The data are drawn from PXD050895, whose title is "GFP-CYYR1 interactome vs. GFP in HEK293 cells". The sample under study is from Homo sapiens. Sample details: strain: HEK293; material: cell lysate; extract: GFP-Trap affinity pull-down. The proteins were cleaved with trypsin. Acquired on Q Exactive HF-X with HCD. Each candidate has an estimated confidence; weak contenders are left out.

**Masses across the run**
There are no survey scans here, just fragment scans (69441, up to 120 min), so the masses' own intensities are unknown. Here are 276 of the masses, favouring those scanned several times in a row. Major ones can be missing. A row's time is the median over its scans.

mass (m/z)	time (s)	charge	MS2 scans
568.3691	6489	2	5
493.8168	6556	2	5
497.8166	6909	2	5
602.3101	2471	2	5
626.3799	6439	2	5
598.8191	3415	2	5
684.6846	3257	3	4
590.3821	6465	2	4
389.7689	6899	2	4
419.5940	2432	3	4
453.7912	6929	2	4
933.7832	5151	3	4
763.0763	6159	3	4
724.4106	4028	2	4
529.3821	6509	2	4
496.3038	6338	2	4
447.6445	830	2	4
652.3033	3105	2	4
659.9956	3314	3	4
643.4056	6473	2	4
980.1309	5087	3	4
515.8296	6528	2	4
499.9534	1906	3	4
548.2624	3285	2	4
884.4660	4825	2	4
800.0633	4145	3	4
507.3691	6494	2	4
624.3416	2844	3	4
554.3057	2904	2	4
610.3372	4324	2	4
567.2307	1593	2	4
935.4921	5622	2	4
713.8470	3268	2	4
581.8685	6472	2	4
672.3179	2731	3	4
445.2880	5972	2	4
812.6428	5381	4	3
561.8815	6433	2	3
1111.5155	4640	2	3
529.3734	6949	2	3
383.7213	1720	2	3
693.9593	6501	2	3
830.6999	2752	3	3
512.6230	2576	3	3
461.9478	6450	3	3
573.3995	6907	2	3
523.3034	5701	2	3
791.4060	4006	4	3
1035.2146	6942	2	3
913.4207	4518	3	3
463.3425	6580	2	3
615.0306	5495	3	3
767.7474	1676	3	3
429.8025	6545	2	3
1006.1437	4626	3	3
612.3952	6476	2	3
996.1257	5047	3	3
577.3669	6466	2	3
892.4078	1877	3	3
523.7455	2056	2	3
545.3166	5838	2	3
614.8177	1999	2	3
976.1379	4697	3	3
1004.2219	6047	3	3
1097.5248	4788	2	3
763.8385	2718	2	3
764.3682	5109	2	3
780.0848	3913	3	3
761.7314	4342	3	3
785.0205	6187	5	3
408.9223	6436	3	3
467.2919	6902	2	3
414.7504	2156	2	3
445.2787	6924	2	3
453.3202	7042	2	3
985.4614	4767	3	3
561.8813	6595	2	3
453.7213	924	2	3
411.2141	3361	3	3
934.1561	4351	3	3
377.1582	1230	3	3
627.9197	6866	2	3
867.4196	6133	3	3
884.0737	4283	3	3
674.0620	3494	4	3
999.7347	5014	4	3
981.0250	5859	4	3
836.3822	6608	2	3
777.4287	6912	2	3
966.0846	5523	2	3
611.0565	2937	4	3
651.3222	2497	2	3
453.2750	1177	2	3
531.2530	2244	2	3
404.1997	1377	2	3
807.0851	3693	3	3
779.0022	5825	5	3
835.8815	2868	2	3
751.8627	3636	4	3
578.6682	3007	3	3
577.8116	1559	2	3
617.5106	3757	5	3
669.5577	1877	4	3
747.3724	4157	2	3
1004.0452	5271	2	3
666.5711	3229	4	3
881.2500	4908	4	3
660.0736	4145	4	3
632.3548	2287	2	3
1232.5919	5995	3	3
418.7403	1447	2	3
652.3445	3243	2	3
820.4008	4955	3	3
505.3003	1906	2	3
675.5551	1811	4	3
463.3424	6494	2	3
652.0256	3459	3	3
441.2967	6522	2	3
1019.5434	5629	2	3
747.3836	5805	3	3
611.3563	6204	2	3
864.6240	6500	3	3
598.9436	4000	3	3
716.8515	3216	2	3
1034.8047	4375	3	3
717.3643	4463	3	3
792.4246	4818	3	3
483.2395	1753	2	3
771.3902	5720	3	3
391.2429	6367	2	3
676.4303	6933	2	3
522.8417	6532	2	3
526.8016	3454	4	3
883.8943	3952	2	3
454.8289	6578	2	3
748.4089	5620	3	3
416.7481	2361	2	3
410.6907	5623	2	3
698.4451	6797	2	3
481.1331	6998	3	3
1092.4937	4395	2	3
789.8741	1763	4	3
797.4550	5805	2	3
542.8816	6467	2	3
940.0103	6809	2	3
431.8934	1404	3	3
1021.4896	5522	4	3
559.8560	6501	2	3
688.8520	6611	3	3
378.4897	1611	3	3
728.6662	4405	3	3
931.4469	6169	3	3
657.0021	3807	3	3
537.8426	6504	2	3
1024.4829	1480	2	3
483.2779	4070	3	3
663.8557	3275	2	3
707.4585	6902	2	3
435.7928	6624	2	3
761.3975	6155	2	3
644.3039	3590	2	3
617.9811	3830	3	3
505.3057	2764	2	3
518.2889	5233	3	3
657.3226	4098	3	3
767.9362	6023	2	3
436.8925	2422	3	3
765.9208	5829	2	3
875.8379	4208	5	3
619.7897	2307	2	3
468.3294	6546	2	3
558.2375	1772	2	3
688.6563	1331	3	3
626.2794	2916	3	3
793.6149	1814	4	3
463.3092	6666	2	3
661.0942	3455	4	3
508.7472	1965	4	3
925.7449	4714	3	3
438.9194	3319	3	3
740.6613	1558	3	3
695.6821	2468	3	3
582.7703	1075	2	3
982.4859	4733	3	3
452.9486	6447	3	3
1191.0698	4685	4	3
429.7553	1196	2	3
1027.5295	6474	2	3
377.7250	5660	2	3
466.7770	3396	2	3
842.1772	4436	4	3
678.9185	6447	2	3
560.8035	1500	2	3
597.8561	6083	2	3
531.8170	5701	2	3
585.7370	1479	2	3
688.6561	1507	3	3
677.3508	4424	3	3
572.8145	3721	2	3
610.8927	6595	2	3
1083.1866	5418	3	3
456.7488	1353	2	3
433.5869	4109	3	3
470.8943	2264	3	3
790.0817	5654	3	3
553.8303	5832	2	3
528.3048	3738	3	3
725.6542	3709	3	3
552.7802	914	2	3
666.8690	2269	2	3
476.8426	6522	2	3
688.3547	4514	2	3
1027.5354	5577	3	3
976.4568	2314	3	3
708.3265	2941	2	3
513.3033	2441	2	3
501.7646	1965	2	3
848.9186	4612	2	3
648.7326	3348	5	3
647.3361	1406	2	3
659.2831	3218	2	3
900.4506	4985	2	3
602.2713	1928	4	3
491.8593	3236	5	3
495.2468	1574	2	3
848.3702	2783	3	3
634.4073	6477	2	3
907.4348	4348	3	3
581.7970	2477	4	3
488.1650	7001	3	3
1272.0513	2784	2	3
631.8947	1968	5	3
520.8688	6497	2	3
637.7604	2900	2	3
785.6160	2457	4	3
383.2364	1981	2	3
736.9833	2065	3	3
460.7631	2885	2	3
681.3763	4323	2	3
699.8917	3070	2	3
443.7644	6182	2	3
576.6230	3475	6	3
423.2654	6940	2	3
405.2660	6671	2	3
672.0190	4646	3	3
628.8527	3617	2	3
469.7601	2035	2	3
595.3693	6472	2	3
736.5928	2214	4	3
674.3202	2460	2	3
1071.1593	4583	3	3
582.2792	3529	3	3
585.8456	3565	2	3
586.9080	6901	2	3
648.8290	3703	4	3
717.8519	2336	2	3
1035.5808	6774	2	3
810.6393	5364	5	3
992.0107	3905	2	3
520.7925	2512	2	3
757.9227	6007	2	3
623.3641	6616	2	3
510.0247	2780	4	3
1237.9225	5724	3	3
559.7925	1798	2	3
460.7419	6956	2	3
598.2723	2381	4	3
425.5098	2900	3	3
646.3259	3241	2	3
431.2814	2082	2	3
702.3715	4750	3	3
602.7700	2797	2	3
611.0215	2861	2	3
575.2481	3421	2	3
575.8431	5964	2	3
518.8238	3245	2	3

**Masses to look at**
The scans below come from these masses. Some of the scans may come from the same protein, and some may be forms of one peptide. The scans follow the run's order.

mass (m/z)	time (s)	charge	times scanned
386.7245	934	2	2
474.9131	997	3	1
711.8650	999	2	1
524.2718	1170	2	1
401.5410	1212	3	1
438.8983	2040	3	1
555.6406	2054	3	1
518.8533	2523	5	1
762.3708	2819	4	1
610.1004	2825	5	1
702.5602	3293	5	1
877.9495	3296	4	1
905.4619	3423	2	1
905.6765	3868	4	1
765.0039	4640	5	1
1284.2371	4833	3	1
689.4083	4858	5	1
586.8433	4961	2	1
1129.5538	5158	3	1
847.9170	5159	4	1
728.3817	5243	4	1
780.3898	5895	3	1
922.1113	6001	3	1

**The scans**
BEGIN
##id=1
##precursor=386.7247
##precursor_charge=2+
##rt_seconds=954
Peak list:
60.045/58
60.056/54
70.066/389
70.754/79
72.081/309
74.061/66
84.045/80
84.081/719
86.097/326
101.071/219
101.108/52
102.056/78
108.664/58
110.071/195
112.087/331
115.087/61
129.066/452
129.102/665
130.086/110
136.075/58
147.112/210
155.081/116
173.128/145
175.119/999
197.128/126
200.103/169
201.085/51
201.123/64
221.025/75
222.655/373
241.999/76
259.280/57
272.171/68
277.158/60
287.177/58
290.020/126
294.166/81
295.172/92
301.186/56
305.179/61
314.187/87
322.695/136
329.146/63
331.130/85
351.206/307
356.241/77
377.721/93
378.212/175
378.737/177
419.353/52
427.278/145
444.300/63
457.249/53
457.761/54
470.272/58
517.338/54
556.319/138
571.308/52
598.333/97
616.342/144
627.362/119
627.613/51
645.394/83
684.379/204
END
Top candidate: AGAELRR [confident]
Source protein: Phosphoribosylformylglycinamidine synthase (PFAS, O15067) (or a close relative)
Peaks accounted for:
84.045,imm E-H2O
86.097,imm L/I
101.071,a2
102.056,imm E
112.087,imm R-NH3
129.066,b2
175.119,y1
200.103,b3
287.177,y4²⁺
322.695,y5²⁺
329.146,b4
351.206,y6²⁺
377.721,precursor-H2O²⁺
378.212,precursor-NH3²⁺
427.278,y3-NH3
444.300,y3
470.272,internal-AELR
556.319,y4-NH3
598.333,b6
627.362,y5-NH3
684.379,y6-NH3

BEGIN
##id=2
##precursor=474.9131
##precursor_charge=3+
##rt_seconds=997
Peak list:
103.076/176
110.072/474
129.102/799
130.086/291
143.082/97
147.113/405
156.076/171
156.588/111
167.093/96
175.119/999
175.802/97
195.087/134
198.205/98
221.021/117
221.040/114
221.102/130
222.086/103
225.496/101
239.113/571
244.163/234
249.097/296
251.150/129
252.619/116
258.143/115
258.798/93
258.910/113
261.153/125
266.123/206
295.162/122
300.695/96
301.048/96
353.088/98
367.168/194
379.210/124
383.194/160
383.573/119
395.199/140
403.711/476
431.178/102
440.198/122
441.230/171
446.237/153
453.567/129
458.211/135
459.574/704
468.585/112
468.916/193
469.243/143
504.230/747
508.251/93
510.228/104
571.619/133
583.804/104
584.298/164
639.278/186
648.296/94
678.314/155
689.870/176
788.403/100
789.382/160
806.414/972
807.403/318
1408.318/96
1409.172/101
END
Top candidate: THQHIPYRENK [confident]
Source protein: Casein kinase I isoform epsilon (CSNK1E, P49674) (or a close relative)
Peaks accounted for:
110.072,imm H
129.102,y1-H2O
130.086,y1-NH3
147.113,y1
221.102,b2-H2O
239.113,b2
252.619,b4²⁺
261.153,y2
367.168,b3
379.210,internal-QHI
395.199,y6-NH3²⁺
403.711,y6²⁺
441.230,y10³⁺
504.230,b4
583.804,y9-H2O²⁺
584.298,y9-NH3²⁺
788.403,y6-H2O
789.382,y6-NH3
806.414,y6

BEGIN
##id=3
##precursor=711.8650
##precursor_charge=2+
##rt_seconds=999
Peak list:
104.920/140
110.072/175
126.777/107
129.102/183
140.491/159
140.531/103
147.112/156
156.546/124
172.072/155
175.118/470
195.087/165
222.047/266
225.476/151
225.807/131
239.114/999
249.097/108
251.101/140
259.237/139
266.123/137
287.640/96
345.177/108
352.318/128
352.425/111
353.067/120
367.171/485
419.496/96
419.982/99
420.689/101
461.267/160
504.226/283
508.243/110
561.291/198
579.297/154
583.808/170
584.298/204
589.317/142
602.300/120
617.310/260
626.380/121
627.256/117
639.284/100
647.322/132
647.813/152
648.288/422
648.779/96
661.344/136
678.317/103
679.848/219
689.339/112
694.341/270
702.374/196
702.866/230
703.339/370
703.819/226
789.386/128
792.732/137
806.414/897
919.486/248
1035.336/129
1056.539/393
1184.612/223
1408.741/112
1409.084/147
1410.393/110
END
Same neutral mass as scan 2, at another charge and at about the same time. Shared peaks include that scan's b2, b3, b4, y1 and y6.
Top candidate: THQHIPYRENK [confident]
Source protein: Casein kinase I isoform epsilon (CSNK1E, P49674) (or a close relative)
Peaks accounted for:
110.072,imm H
129.102,y1-H2O
147.112,y1
239.114,b2
266.123,internal-HQ
367.171,b3
504.226,b4
583.808,y9-H2O²⁺
584.298,y9-NH3²⁺
589.317,a5
617.310,b5
661.344,y10²⁺
702.866,precursor-H2O²⁺
703.339,precursor-NH3²⁺
789.386,y6-NH3
806.414,y6
919.486,y7
1056.539,y8
1184.612,y9

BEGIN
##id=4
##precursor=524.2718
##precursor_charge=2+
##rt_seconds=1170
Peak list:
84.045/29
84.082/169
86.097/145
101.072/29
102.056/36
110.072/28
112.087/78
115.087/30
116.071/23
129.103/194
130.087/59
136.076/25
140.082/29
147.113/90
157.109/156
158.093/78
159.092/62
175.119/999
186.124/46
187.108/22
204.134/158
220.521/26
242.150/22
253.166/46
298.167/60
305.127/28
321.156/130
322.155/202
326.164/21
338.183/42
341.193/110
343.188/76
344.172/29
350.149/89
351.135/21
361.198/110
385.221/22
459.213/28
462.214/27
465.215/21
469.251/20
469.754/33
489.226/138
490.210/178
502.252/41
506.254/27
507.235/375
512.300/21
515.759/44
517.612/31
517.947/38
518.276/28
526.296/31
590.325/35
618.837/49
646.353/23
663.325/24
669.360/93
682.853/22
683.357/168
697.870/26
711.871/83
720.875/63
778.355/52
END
Top candidate: IRDVQCTGR [probable]
Source protein: Phosphoribosylformylglycinamidine synthase (PFAS, O15067)
Peaks accounted for:
84.045,imm Q-NH3
86.097,imm L/I
101.072,imm Q
112.087,imm R-NH3
157.109,y1-H2O
158.093,y1-NH3
175.119,y1
253.166,b2-NH3
298.167,b5-NH3²⁺
385.221,b3
459.213,y8-NH3²⁺
515.759,precursor-NH3²⁺
663.325,y6
778.355,y7

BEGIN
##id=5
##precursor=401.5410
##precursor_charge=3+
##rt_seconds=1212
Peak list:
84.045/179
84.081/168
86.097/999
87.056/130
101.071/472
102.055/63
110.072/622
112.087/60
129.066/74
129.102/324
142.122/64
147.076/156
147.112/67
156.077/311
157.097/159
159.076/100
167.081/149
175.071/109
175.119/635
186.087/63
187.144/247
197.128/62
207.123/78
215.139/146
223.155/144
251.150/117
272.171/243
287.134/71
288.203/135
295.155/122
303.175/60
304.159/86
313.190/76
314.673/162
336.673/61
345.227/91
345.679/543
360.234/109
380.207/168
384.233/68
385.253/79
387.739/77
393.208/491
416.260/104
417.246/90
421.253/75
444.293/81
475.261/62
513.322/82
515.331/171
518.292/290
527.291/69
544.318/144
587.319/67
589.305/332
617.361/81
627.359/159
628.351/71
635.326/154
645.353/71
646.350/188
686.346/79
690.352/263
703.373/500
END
Top candidate: HLAVM[Oxidation]PHPER [confident]
Source protein: Phosphoribosylformylglycinamidine synthase (PFAS, O15067)
Peaks accounted for:
84.045,imm E-H2O
86.097,imm L/I
102.055,imm E
110.072,imm H
112.087,imm R-NH3
175.119,y1
223.155,a2
251.150,b2
287.134,y2-NH3
304.159,y2
380.207,precursor-CH4SO³⁺
421.253,b4
635.326,y5
Probably mixed in: VGQTIER [z=2] - b2 157.097, y3 417.246, y4 518.292, y5 646.350, y6 703.373

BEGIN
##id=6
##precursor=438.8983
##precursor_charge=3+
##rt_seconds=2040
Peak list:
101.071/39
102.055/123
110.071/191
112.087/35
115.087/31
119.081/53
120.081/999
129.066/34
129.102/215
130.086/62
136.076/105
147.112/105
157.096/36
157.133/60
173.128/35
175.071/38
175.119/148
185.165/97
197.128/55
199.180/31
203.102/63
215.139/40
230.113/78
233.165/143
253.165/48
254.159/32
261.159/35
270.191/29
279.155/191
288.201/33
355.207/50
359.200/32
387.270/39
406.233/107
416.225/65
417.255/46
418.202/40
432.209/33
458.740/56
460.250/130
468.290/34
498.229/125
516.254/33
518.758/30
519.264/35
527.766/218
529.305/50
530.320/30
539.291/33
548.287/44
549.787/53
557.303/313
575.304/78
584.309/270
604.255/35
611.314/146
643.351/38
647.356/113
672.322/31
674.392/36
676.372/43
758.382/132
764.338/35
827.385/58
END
Top candidate: FLRPEDPTRPS [confident]
Source protein: Phosphoribosylformylglycinamidine synthase (PFAS, O15067)
Peaks accounted for:
102.055,imm E
112.087,imm R-NH3
120.081,imm F
203.102,y2
233.165,a2
254.159,internal-RP
261.159,b2
270.191,internal-LR
279.155,y5²⁺
355.207,internal-PTR
359.200,y3
417.255,b3
460.250,y4
498.229,internal-RPED
518.758,y9-H2O²⁺
519.264,y9-H2O²⁺ isotope
527.766,y9²⁺
539.291,y5-H2O
548.287,b9-NH3²⁺
557.303,y5
575.304,y10-H2O²⁺
584.309,y10²⁺
643.351,b5
672.322,y6
758.382,b6

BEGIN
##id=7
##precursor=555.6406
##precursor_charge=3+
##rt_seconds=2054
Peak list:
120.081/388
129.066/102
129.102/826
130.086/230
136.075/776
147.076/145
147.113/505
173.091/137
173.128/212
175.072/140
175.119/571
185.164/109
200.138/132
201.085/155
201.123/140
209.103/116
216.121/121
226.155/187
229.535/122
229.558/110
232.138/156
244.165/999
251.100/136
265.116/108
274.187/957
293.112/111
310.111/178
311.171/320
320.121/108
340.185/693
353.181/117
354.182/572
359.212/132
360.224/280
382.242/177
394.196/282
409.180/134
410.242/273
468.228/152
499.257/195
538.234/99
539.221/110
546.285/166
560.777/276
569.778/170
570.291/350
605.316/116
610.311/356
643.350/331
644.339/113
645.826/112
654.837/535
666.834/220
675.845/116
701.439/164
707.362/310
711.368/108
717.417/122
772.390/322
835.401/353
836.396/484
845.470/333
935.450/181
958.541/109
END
Top candidate: VGRADAHLGSSSVALPK [confident]
Source protein: Torsin-1A-interacting protein 2 (TOR1AIP2, Q8NFQ8)
Peaks accounted for:
129.102,a2
130.086,y1-NH3
147.113,y1
226.155,y2-H2O
244.165,y2
354.182,b7²⁺
499.257,b5
560.777,b12-H2O²⁺
569.778,b12²⁺
570.291,b6
610.311,b13-H2O²⁺
645.826,b14-H2O²⁺
654.837,b14²⁺
707.362,b7
711.368,b15²⁺
845.470,y9
958.541,y10

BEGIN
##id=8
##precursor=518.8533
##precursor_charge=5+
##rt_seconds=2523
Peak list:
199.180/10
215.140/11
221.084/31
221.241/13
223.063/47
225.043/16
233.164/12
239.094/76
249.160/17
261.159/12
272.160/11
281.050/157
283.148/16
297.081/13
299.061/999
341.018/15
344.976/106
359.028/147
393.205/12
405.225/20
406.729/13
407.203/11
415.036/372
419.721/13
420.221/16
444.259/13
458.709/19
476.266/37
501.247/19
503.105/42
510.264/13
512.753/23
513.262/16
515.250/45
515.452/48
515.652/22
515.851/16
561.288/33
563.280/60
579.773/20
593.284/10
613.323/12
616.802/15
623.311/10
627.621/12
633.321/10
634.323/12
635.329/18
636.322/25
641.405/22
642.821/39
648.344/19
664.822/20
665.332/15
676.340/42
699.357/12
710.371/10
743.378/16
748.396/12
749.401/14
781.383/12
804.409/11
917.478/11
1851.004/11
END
Top candidate: YRDAGLHCLELGHTGEAGPHAMVR [probable]
Source protein: Phosphoribosylformylglycinamidine synthase (PFAS, O15067)
Peaks accounted for:
405.225,y3
407.203,b7²⁺
419.721,y8²⁺
458.709,b8²⁺
476.266,y4
512.753,y10²⁺
515.250,b9²⁺
515.452,precursor-NH3⁵⁺
515.652,precursor-NH3⁵⁺ isotope
515.851,precursor-NH3⁵⁺ 2nd isotope
563.280,y11²⁺
579.773,b10²⁺
593.284,y17³⁺
613.323,y5
627.621,b18³⁺
636.322,b11²⁺
648.344,a6
664.822,b12²⁺
676.340,b6
710.371,y6
781.383,y15²⁺

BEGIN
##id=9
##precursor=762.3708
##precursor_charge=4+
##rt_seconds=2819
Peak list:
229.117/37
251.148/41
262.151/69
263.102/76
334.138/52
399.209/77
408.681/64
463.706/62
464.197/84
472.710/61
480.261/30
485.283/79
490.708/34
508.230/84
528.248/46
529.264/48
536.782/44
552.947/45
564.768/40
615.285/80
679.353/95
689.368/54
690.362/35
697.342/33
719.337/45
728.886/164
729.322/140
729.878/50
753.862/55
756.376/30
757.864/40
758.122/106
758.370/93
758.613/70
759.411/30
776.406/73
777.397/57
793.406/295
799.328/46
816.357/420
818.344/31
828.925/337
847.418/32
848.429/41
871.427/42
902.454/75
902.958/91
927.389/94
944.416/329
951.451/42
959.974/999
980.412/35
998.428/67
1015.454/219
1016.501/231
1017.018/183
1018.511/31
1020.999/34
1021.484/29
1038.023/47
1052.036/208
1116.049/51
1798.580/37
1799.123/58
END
Top candidate: RFQELQRNPSTVEAFDLAQSNSEHSR [confident]
Source protein: Phosphoribosylformylglycinamidine synthase (PFAS, O15067)
Peaks accounted for:
229.117,internal-VE
262.151,y2
263.102,internal-FD
334.138,internal-AFD
399.209,y3
408.681,y7²⁺
463.706,y8-H2O²⁺
464.197,y8-NH3²⁺
472.710,y8²⁺
508.230,y9²⁺
528.248,y4
529.264,b13³⁺
536.782,b8²⁺
552.947,b14³⁺
564.768,y10²⁺
615.285,y5
679.353,b11²⁺
728.886,b12²⁺
729.322,y6
757.864,precursor-H2O⁴⁺
758.122,precursor-NH3⁴⁺
758.370,precursor-NH3⁴⁺ isotope
793.406,b13²⁺
799.328,y7-NH3
816.357,y7
828.925,b14²⁺
902.454,b15²⁺
902.958,b15²⁺ isotope
927.389,y8-NH3
944.416,y8
951.451,b16-NH3²⁺
959.974,b16²⁺
998.428,y9-NH3
1015.454,y9
1016.501,b17²⁺
1052.036,b18²⁺
1116.049,b19²⁺

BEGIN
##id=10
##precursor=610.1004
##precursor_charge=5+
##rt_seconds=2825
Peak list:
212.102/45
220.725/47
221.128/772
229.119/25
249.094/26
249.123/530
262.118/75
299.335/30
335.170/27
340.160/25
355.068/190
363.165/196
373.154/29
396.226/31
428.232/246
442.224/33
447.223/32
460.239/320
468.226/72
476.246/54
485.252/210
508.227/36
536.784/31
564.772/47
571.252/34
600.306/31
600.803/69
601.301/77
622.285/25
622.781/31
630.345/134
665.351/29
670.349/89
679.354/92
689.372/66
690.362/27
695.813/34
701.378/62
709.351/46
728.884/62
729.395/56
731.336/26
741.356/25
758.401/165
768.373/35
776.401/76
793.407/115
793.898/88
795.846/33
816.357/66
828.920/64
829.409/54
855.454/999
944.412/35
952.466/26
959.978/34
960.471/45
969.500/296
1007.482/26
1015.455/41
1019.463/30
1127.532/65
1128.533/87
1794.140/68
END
Same neutral mass as scan 9, at another charge and at about the same time. Shared peaks include that scan's b13²⁺, b14²⁺, b16²⁺, y7, y8, y9, y9²⁺ and y10²⁺.
Top candidate: RFQELQRNPSTVEAFDLAQSNSEHSR [probable]
Source protein: Phosphoribosylformylglycinamidine synthase (PFAS, O15067)
Peaks accounted for:
508.227,y9²⁺
536.784,b8²⁺
564.772,y10²⁺
622.285,y11²⁺
622.781,y11²⁺ isotope
670.349,b11-H2O²⁺
679.354,b11²⁺
695.813,y12²⁺
728.884,b12²⁺
731.336,y13²⁺
793.407,b13²⁺
795.846,y14²⁺
816.357,y7
828.920,b14²⁺
829.409,y22³⁺
944.412,y8
959.978,b16²⁺
1015.455,y9
1128.533,y10

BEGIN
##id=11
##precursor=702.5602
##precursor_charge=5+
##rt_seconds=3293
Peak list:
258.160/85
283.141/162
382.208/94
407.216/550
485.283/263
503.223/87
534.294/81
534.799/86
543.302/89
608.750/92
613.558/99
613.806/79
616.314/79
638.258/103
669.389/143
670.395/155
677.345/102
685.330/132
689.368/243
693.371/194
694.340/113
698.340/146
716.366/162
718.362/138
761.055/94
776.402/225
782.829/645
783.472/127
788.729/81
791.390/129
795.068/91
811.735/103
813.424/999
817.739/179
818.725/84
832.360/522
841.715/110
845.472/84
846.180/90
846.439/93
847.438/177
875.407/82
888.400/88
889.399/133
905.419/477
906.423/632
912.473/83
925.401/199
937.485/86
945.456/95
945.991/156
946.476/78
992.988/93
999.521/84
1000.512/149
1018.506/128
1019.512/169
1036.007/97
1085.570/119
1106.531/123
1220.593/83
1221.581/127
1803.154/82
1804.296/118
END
Top candidate: GAPANVSSSDLTGRQEVSRIPASQTSVPFDHLGK [possible]
Source protein: Casein kinase I isoform epsilon (CSNK1E, P49674), if the peptide is right
Peaks accounted for:
283.141,internal-PAN
382.208,internal-PANV
407.216,y7²⁺
685.330,y13-NH3²⁺
716.366,y6
761.055,b23³⁺
813.424,y7
999.521,y9
1000.512,y28³⁺

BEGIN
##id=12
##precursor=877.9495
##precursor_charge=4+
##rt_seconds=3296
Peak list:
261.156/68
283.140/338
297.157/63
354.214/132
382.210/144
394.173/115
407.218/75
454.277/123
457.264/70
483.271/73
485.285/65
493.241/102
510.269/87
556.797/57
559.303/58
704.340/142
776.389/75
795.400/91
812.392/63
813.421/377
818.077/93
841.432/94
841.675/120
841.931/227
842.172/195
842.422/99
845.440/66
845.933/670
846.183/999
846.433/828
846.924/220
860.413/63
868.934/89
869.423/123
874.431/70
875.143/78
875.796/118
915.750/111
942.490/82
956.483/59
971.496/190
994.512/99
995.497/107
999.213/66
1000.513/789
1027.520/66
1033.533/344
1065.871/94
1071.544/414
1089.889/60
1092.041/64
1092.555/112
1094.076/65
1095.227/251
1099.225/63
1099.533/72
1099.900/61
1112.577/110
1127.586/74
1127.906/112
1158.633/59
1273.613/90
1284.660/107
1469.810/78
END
Top candidate: GAPANVSSSDLTGRQEVSRIPASQTSVPFDHLGK [probable]
Source protein: Casein kinase I isoform epsilon (CSNK1E, P49674)
Peaks accounted for:
283.140,internal-PAN
297.157,b4
382.210,internal-PANV
394.173,b5-NH3
407.218,y7²⁺
454.277,y4
493.241,b6-NH3
510.269,b6
795.400,y7-H2O
813.421,y7
845.933,y32⁴⁺
846.183,y32⁴⁺ isotope
846.433,y32⁴⁺ 2nd isotope
875.143,y24³⁺
942.490,y26³⁺
971.496,y27³⁺
1000.513,y28³⁺
1033.533,y29³⁺
1071.544,y30³⁺
1095.227,y31³⁺
1127.586,y32³⁺

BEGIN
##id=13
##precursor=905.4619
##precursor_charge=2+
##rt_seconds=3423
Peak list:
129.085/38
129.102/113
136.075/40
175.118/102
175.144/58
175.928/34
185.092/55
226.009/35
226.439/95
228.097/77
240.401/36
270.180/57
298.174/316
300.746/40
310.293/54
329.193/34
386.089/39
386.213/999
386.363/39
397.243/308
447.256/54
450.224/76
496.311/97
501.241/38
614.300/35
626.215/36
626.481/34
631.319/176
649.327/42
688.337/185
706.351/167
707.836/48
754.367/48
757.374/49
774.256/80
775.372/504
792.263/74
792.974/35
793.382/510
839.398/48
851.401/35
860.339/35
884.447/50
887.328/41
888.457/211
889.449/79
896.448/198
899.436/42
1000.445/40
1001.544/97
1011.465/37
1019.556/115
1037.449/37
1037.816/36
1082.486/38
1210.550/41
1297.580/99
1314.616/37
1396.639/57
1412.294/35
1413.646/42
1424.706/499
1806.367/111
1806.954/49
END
Top candidate: [Acetyl]-AALVVSGAAEQGGRDGPGR [confident]
Source protein: 2-(3-amino-3-carboxypropyl)histidine synthase subunit 1 (DPH1, Q9BZG8)
Peaks accounted for:
175.118,y1
185.092,b2
270.180,a3
298.174,b3
329.193,y3
386.213,y4
397.243,b4
450.224,y9²⁺
496.311,b5
501.241,y5
614.300,y13²⁺
754.367,y8-NH3
896.448,precursor-H2O²⁺
899.436,y9
1011.465,y10-NH3
1082.486,y11-NH3
1210.550,y13-NH3
1297.580,y14-NH3
1314.616,y14
1396.639,y15-NH3
1424.706,b15

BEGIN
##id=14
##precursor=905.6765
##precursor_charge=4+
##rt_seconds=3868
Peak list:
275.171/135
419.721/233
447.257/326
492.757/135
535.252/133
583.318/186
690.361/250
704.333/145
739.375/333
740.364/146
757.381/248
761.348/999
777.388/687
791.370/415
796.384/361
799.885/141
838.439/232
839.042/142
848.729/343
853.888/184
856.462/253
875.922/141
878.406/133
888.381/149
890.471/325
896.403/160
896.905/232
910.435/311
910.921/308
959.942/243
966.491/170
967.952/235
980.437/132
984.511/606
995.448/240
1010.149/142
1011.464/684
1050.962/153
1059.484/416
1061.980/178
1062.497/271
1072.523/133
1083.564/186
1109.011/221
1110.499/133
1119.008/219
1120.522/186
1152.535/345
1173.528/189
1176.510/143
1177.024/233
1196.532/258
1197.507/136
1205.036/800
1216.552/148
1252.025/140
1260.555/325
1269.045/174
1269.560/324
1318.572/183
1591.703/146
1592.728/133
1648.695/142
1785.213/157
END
Top candidate: IGVGGGAASSVQVQGDNTSDLDFGAVQRGDPEMEQK [probable]
Source protein: Phosphoribosylformylglycinamidine synthase (PFAS, O15067)
Peaks accounted for:
275.171,y2
535.252,y4
583.318,b8
739.375,b10-H2O
757.381,b10
761.348,y6
796.384,y14²⁺
838.439,b11-H2O
853.888,y15²⁺
856.462,b11
910.435,y16²⁺
966.491,b12-H2O
967.952,y17²⁺
984.511,b12
1011.464,y18²⁺
1061.980,y19²⁺
1083.564,b13
1110.499,y20-NH3²⁺
1119.008,y20²⁺
1176.510,y21²⁺
1196.532,y22-NH3²⁺
1205.036,y22²⁺
1260.555,y23-NH3²⁺
1269.045,y23²⁺
1318.572,y24²⁺

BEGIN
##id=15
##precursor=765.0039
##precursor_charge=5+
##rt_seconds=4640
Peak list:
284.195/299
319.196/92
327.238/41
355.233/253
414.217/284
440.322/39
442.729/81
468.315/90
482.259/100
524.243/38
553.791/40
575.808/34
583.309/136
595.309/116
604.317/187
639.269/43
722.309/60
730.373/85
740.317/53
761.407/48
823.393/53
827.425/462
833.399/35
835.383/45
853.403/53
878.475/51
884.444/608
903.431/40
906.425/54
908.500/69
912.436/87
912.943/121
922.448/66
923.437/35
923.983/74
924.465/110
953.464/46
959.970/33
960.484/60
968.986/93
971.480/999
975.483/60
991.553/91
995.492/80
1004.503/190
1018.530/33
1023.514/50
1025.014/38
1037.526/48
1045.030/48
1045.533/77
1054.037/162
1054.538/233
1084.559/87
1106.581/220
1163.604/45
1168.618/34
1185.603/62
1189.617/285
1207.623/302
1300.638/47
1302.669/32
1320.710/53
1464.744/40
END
Top candidate: VGTETVRAPGSLVISAYAVCPDITATVTPDLKHPEGR [possible]
Source protein: Phosphoribosylformylglycinamidine synthase (PFAS, O15067), if the peptide is right
Peaks accounted for:
575.808,b12-H2O²⁺
761.407,y14²⁺
878.475,b18-NH3²⁺
923.983,y17²⁺
975.483,y18²⁺
1025.014,y19²⁺
1037.526,b11-H2O
1168.618,b12
Probably mixed in: ALVAIGTHDLDTLSGPFTYTAK [z=3] - b3 284.195, y3 319.196, b4 355.233, b5 468.315, y4 482.259, y6 730.373, y7 827.425, y8 884.444, y9 971.480, b10 991.553, y10 1084.559, b11 1106.581, y11 1185.603, b12 1207.623, y12 1300.638, b13 1320.710

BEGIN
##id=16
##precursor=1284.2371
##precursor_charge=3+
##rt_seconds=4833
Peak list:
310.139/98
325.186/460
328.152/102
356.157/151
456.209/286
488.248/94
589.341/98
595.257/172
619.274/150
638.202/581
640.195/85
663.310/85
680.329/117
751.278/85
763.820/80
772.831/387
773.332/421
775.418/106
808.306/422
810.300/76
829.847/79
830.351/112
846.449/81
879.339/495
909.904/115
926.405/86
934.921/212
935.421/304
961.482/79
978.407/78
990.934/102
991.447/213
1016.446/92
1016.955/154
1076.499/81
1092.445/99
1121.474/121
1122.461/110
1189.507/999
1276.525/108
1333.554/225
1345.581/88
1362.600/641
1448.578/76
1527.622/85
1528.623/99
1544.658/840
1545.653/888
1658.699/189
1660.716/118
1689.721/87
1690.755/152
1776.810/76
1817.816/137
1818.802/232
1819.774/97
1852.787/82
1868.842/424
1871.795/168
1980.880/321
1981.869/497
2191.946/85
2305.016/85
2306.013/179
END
Top candidate: GLAPLHWADDDGNPTEQYPLNPNGSPGGVAGICSCDGR [probable]
Source protein: Phosphoribosylformylglycinamidine synthase (PFAS, O15067)
Peaks accounted for:
589.341,b6
775.418,b7
846.449,b8
961.482,b9
990.934,b18²⁺
1076.499,b10
1345.581,b13-NH3
1362.600,b13
1528.623,y17-H2O
1660.716,y18
1689.721,b16
1817.816,b17
1980.880,b18
1981.869,b18 isotope
2305.016,b21
2306.013,b21 isotope

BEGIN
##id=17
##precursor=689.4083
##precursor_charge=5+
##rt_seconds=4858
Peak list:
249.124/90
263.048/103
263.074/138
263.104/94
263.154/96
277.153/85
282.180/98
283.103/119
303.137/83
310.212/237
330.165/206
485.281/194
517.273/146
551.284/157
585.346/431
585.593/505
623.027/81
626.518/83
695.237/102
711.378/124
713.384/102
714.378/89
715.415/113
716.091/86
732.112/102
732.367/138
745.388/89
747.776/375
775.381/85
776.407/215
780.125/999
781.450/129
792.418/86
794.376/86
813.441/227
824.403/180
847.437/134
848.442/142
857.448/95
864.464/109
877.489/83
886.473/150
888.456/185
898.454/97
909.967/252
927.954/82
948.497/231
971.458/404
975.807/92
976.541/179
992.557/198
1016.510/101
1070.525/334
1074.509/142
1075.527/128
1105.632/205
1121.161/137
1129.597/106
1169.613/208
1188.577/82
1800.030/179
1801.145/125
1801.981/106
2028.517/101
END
Top candidate: KPPM[Oxidation]LQPLALPPGLSVHQALERVLRLPAVASK [possible]
Source protein: Phosphoribosylformylglycinamidine synthase (PFAS, O15067), if the peptide is right
Peaks accounted for:
282.180,internal-PLA
711.378,b6
715.415,y20³⁺
747.776,y21³⁺
780.125,y22³⁺
992.557,b9
1105.632,b10
1121.161,y21²⁺
Probably mixed in: PLVVFCGLPYSGK [z=2] - b3 310.212, y5 551.284, y9 971.458, y10 1070.525

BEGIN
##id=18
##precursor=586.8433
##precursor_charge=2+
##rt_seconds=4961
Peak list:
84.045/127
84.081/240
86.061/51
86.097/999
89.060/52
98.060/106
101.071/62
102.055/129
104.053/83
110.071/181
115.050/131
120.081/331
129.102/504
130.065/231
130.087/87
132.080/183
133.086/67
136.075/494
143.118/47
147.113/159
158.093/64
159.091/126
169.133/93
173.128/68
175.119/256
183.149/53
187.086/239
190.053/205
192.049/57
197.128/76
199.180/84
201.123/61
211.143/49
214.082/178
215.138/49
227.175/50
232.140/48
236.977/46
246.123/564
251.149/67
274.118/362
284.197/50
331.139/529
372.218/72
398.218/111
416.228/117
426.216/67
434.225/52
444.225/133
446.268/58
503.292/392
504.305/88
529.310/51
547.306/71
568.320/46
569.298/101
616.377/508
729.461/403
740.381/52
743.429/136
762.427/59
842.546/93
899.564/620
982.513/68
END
Top candidate: SWGLILGTLGR [confident]
Source protein: 2-(3-amino-3-carboxypropyl)histidine synthase subunit 1 (DPH1, Q9BZG8)
Peaks accounted for:
86.097,imm L/I
158.093,y1-NH3
159.091,imm W
175.119,y1
197.128,internal-TL-H2O
199.180,internal-LI-CO
215.138,internal-TL
227.175,internal-LI
232.140,y2
246.123,a2
274.118,b2
284.197,internal-GLI
331.139,b3
416.228,a4
426.216,b4-H2O
444.225,b4
446.268,y4
503.292,y5
616.377,y6
729.461,y7
842.546,y8
899.564,y9

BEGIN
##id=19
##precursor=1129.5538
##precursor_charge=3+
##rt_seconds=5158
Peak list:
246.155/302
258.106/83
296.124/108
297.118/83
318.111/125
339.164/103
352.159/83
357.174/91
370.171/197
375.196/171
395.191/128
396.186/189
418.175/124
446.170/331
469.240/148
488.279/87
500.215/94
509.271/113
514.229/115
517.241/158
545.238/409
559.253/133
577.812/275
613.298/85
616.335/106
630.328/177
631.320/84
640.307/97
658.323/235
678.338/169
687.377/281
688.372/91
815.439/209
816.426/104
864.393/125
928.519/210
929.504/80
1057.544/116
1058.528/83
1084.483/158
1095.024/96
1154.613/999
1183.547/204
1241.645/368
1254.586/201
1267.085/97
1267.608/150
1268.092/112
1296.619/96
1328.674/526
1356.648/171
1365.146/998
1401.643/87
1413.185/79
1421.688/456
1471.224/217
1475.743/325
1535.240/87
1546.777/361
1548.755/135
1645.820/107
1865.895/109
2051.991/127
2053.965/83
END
Top candidate: GMEGAVLPVWSAHGEGYVAFSSPELQAQIEAR [confident]
Source protein: Phosphoribosylformylglycinamidine synthase (PFAS, O15067)
Peaks accounted for:
246.155,y2
258.106,internal-EGA
318.111,b3
357.174,internal-EGAV
375.196,y3
418.175,a5
446.170,b5
488.279,y4
517.241,a6
545.238,b6
577.812,y10²⁺
616.335,y5
630.328,a7
640.307,b7-H2O
658.323,b7
678.338,internal-PVWSAH
687.377,y6
815.439,y7
928.519,y8
1057.544,y9
1095.024,y20²⁺
1154.613,y10
1241.645,y11
1267.085,y23²⁺
1328.674,y12
1356.648,y25-NH3²⁺
1365.146,y25²⁺
1413.185,y26-NH3²⁺
1421.688,y26²⁺
1471.224,y27²⁺
1475.743,y13
1546.777,y14
2051.991,y19

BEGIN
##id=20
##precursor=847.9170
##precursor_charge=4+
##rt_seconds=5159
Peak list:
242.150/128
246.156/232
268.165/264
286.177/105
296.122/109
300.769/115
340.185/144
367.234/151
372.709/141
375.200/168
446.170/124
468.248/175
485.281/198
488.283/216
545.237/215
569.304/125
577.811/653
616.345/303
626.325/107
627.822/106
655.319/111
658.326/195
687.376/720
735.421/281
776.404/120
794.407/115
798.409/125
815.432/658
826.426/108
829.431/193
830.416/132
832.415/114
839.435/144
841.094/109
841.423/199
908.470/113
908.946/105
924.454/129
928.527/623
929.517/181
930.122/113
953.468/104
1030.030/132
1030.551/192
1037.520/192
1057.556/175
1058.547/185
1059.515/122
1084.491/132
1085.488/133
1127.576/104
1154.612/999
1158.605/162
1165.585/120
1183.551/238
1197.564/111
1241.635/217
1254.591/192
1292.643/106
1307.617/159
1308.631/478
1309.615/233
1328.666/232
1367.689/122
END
Top candidate: GMEGAVLPVWSAHGEGYVAFSSPELQAQIEAR picked at isotope +2 [probable]
Source protein: Phosphoribosylformylglycinamidine synthase (PFAS, O15067)
Peaks accounted for:
242.150,internal-LQ
246.156,y2
340.185,internal-PEL
375.200,y3
446.170,b5
488.283,y4
545.237,b6
569.304,y10-NH3²⁺
577.811,y10²⁺
616.345,y5
658.326,b7
687.376,y6
798.409,y7-NH3
815.432,y7
924.454,y17-H2O²⁺
928.527,y8
1057.556,y9
1127.576,b11
1154.612,y10
1241.635,y11
1307.617,y24-H2O²⁺
1328.666,y12

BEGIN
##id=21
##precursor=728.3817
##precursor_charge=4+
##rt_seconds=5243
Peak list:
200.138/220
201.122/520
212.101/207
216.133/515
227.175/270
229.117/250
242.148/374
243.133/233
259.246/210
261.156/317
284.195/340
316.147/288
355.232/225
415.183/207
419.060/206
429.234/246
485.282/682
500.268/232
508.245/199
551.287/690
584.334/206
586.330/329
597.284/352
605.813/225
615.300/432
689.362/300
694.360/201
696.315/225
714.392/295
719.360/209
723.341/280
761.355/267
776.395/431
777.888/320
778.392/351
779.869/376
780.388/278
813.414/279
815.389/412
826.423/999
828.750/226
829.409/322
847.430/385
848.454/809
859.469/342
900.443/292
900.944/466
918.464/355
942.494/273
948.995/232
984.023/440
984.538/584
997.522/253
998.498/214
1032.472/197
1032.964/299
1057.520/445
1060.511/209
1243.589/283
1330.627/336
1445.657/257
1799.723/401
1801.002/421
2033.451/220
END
Top candidate: LALEKANQELGLALDSWDLDFYTKR picked at isotope +1 [probable]
Source protein: Phosphoribosylformylglycinamidine synthase (PFAS, O15067)
Peaks accounted for:
714.392,y5
723.341,y11²⁺
779.869,y12²⁺
815.389,y13²⁺
829.409,y6
900.443,y15²⁺
900.944,y15²⁺ isotope
918.464,b17-NH3²⁺
942.494,y7
997.522,b9
1057.520,y8
1243.589,y9
1330.627,y10
1445.657,y11

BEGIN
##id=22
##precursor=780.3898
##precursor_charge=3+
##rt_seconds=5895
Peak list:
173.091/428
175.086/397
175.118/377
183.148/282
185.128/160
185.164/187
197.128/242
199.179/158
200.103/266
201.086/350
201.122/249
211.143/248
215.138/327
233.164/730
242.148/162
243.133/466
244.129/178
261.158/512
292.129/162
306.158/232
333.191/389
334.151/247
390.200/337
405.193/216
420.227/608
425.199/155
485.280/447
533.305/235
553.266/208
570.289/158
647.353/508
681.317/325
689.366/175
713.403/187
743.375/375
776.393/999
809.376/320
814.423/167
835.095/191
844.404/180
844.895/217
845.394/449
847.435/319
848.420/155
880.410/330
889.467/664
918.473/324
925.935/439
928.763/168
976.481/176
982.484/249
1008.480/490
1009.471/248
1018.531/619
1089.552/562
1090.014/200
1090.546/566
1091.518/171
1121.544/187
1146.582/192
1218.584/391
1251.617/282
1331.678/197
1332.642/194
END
Top candidate: LFEYQQAQLEAEIENLSWK [confident]
Source protein: E3 ubiquitin-protein ligase ARIH2 (ARIH2, O95376)
Peaks accounted for:
173.091,internal-EA-CO
200.103,internal-QA
201.086,internal-EA
201.122,internal-LS
215.138,internal-LE-CO
233.164,a2
242.148,internal-QL
243.133,internal-LE
261.158,b2
292.129,internal-YQ
333.191,y2
390.200,b3
420.227,y3
533.305,y4
553.266,b4
647.353,y5
681.317,b5
776.393,y6
809.376,b6
880.410,b7
889.467,y7
1008.480,b8
1018.531,y8
1089.552,y9
1090.546,y9 isotope
1121.544,b9
1218.584,y10
1331.678,y11

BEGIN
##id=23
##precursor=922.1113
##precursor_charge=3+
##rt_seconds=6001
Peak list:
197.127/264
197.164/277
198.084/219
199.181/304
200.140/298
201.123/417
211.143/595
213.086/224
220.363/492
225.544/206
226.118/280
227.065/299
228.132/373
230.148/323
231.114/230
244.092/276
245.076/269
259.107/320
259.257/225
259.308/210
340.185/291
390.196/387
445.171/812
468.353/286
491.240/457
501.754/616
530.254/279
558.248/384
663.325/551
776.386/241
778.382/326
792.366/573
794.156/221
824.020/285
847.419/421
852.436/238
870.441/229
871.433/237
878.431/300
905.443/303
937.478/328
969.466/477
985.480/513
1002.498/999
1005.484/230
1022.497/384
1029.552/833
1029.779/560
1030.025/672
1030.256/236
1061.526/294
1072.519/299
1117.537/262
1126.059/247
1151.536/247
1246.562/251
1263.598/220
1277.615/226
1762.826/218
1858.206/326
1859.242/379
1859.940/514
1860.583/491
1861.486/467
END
Top candidate: [Gln->pyro-Glu]-QFEGLADKLSFGLEDEPLETATKEN [confident]
Source protein: Erlin-2 (ERLIN2, O94905)
Peaks accounted for:
231.114,a2
244.092,y2-H2O
245.076,y2-NH3
259.107,b2
340.185,internal-EPL
390.196,y3
445.171,b4
491.240,y4
501.754,y9²⁺
530.254,a5
558.248,b5
663.325,y6
792.366,y7
905.443,y8
985.480,b9
1002.498,y9
1072.519,b10
1246.562,y11
1762.826,b16

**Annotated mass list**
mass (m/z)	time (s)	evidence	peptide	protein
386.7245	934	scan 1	AGAELRR	PFAS (or a close relative)
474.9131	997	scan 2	THQHIPYRENK	CSNK1E (or a close relative)
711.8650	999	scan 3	THQHIPYRENK	CSNK1E (or a close relative)
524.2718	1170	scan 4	IRDVQCTGR	PFAS
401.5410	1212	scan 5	HLAVM[Oxidation]PHPER	PFAS
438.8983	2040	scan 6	FLRPEDPTRPS	PFAS
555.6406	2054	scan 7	VGRADAHLGSSSVALPK	TOR1AIP2
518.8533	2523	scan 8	YRDAGLHCLELGHTGEAGPHAMVR	PFAS
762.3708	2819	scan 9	RFQELQRNPSTVEAFDLAQSNSEHSR	PFAS
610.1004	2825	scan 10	RFQELQRNPSTVEAFDLAQSNSEHSR	PFAS
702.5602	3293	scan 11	GAPANVSSSDLTGRQEVSRIPASQTSVPFDHLGK (uncertain)	CSNK1E, if the peptide is right
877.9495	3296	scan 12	GAPANVSSSDLTGRQEVSRIPASQTSVPFDHLGK	CSNK1E
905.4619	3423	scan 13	[Acetyl]-AALVVSGAAEQGGRDGPGR	DPH1
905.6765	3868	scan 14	IGVGGGAASSVQVQGDNTSDLDFGAVQRGDPEMEQK	PFAS
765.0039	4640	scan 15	VGTETVRAPGSLVISAYAVCPDITATVTPDLKHPEGR (uncertain)	PFAS, if the peptide is right
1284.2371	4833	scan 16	GLAPLHWADDDGNPTEQYPLNPNGSPGGVAGICSCDGR	PFAS
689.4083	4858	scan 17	KPPM[Oxidation]LQPLALPPGLSVHQALERVLRLPAVASK (uncertain)	PFAS, if the peptide is right
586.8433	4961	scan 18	SWGLILGTLGR	DPH1
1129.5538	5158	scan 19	GMEGAVLPVWSAHGEGYVAFSSPELQAQIEAR	PFAS
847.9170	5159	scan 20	GMEGAVLPVWSAHGEGYVAFSSPELQAQIEAR picked at isotope +2	PFAS
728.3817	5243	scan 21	LALEKANQELGLALDSWDLDFYTKR picked at isotope +1	PFAS
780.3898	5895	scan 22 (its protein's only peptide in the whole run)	LFEYQQAQLEAEIENLSWK	ARIH2 (rests on one peptide)
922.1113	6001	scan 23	[Gln->pyro-Glu]-QFEGLADKLSFGLEDEPLETATKEN	ERLIN2

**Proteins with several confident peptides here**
- Scans 1, 4, 5, 6, 8, 9, 10, 14, 16, 19, 20 and 21: 10 peptides of Phosphoribosylformylglycinamidine synthase (PFAS, O15067). These scans cover residues 182-231, 283-293, 331-339, 459-494, 968-991, 1139-1145 and 1221-1300 of its 1338 residues. 1 of the peptides could also come from a close relative. Scans 15 and 17 may belong here too.
- Scans 2, 3 and 12: 2 peptides of Casein kinase I isoform epsilon (CSNK1E, P49674). These scans cover residues 161-171 and 383-416 of its 416 residues. 1 of the peptides could also come from a close relative. Scan 11 may belong here too.
- Scans 13 and 18: 2 peptides of 2-(3-amino-3-carboxypropyl)histidine synthase subunit 1 (DPH1, Q9BZG8). These scans cover residues 2-20 and 284-294 of its 438 residues.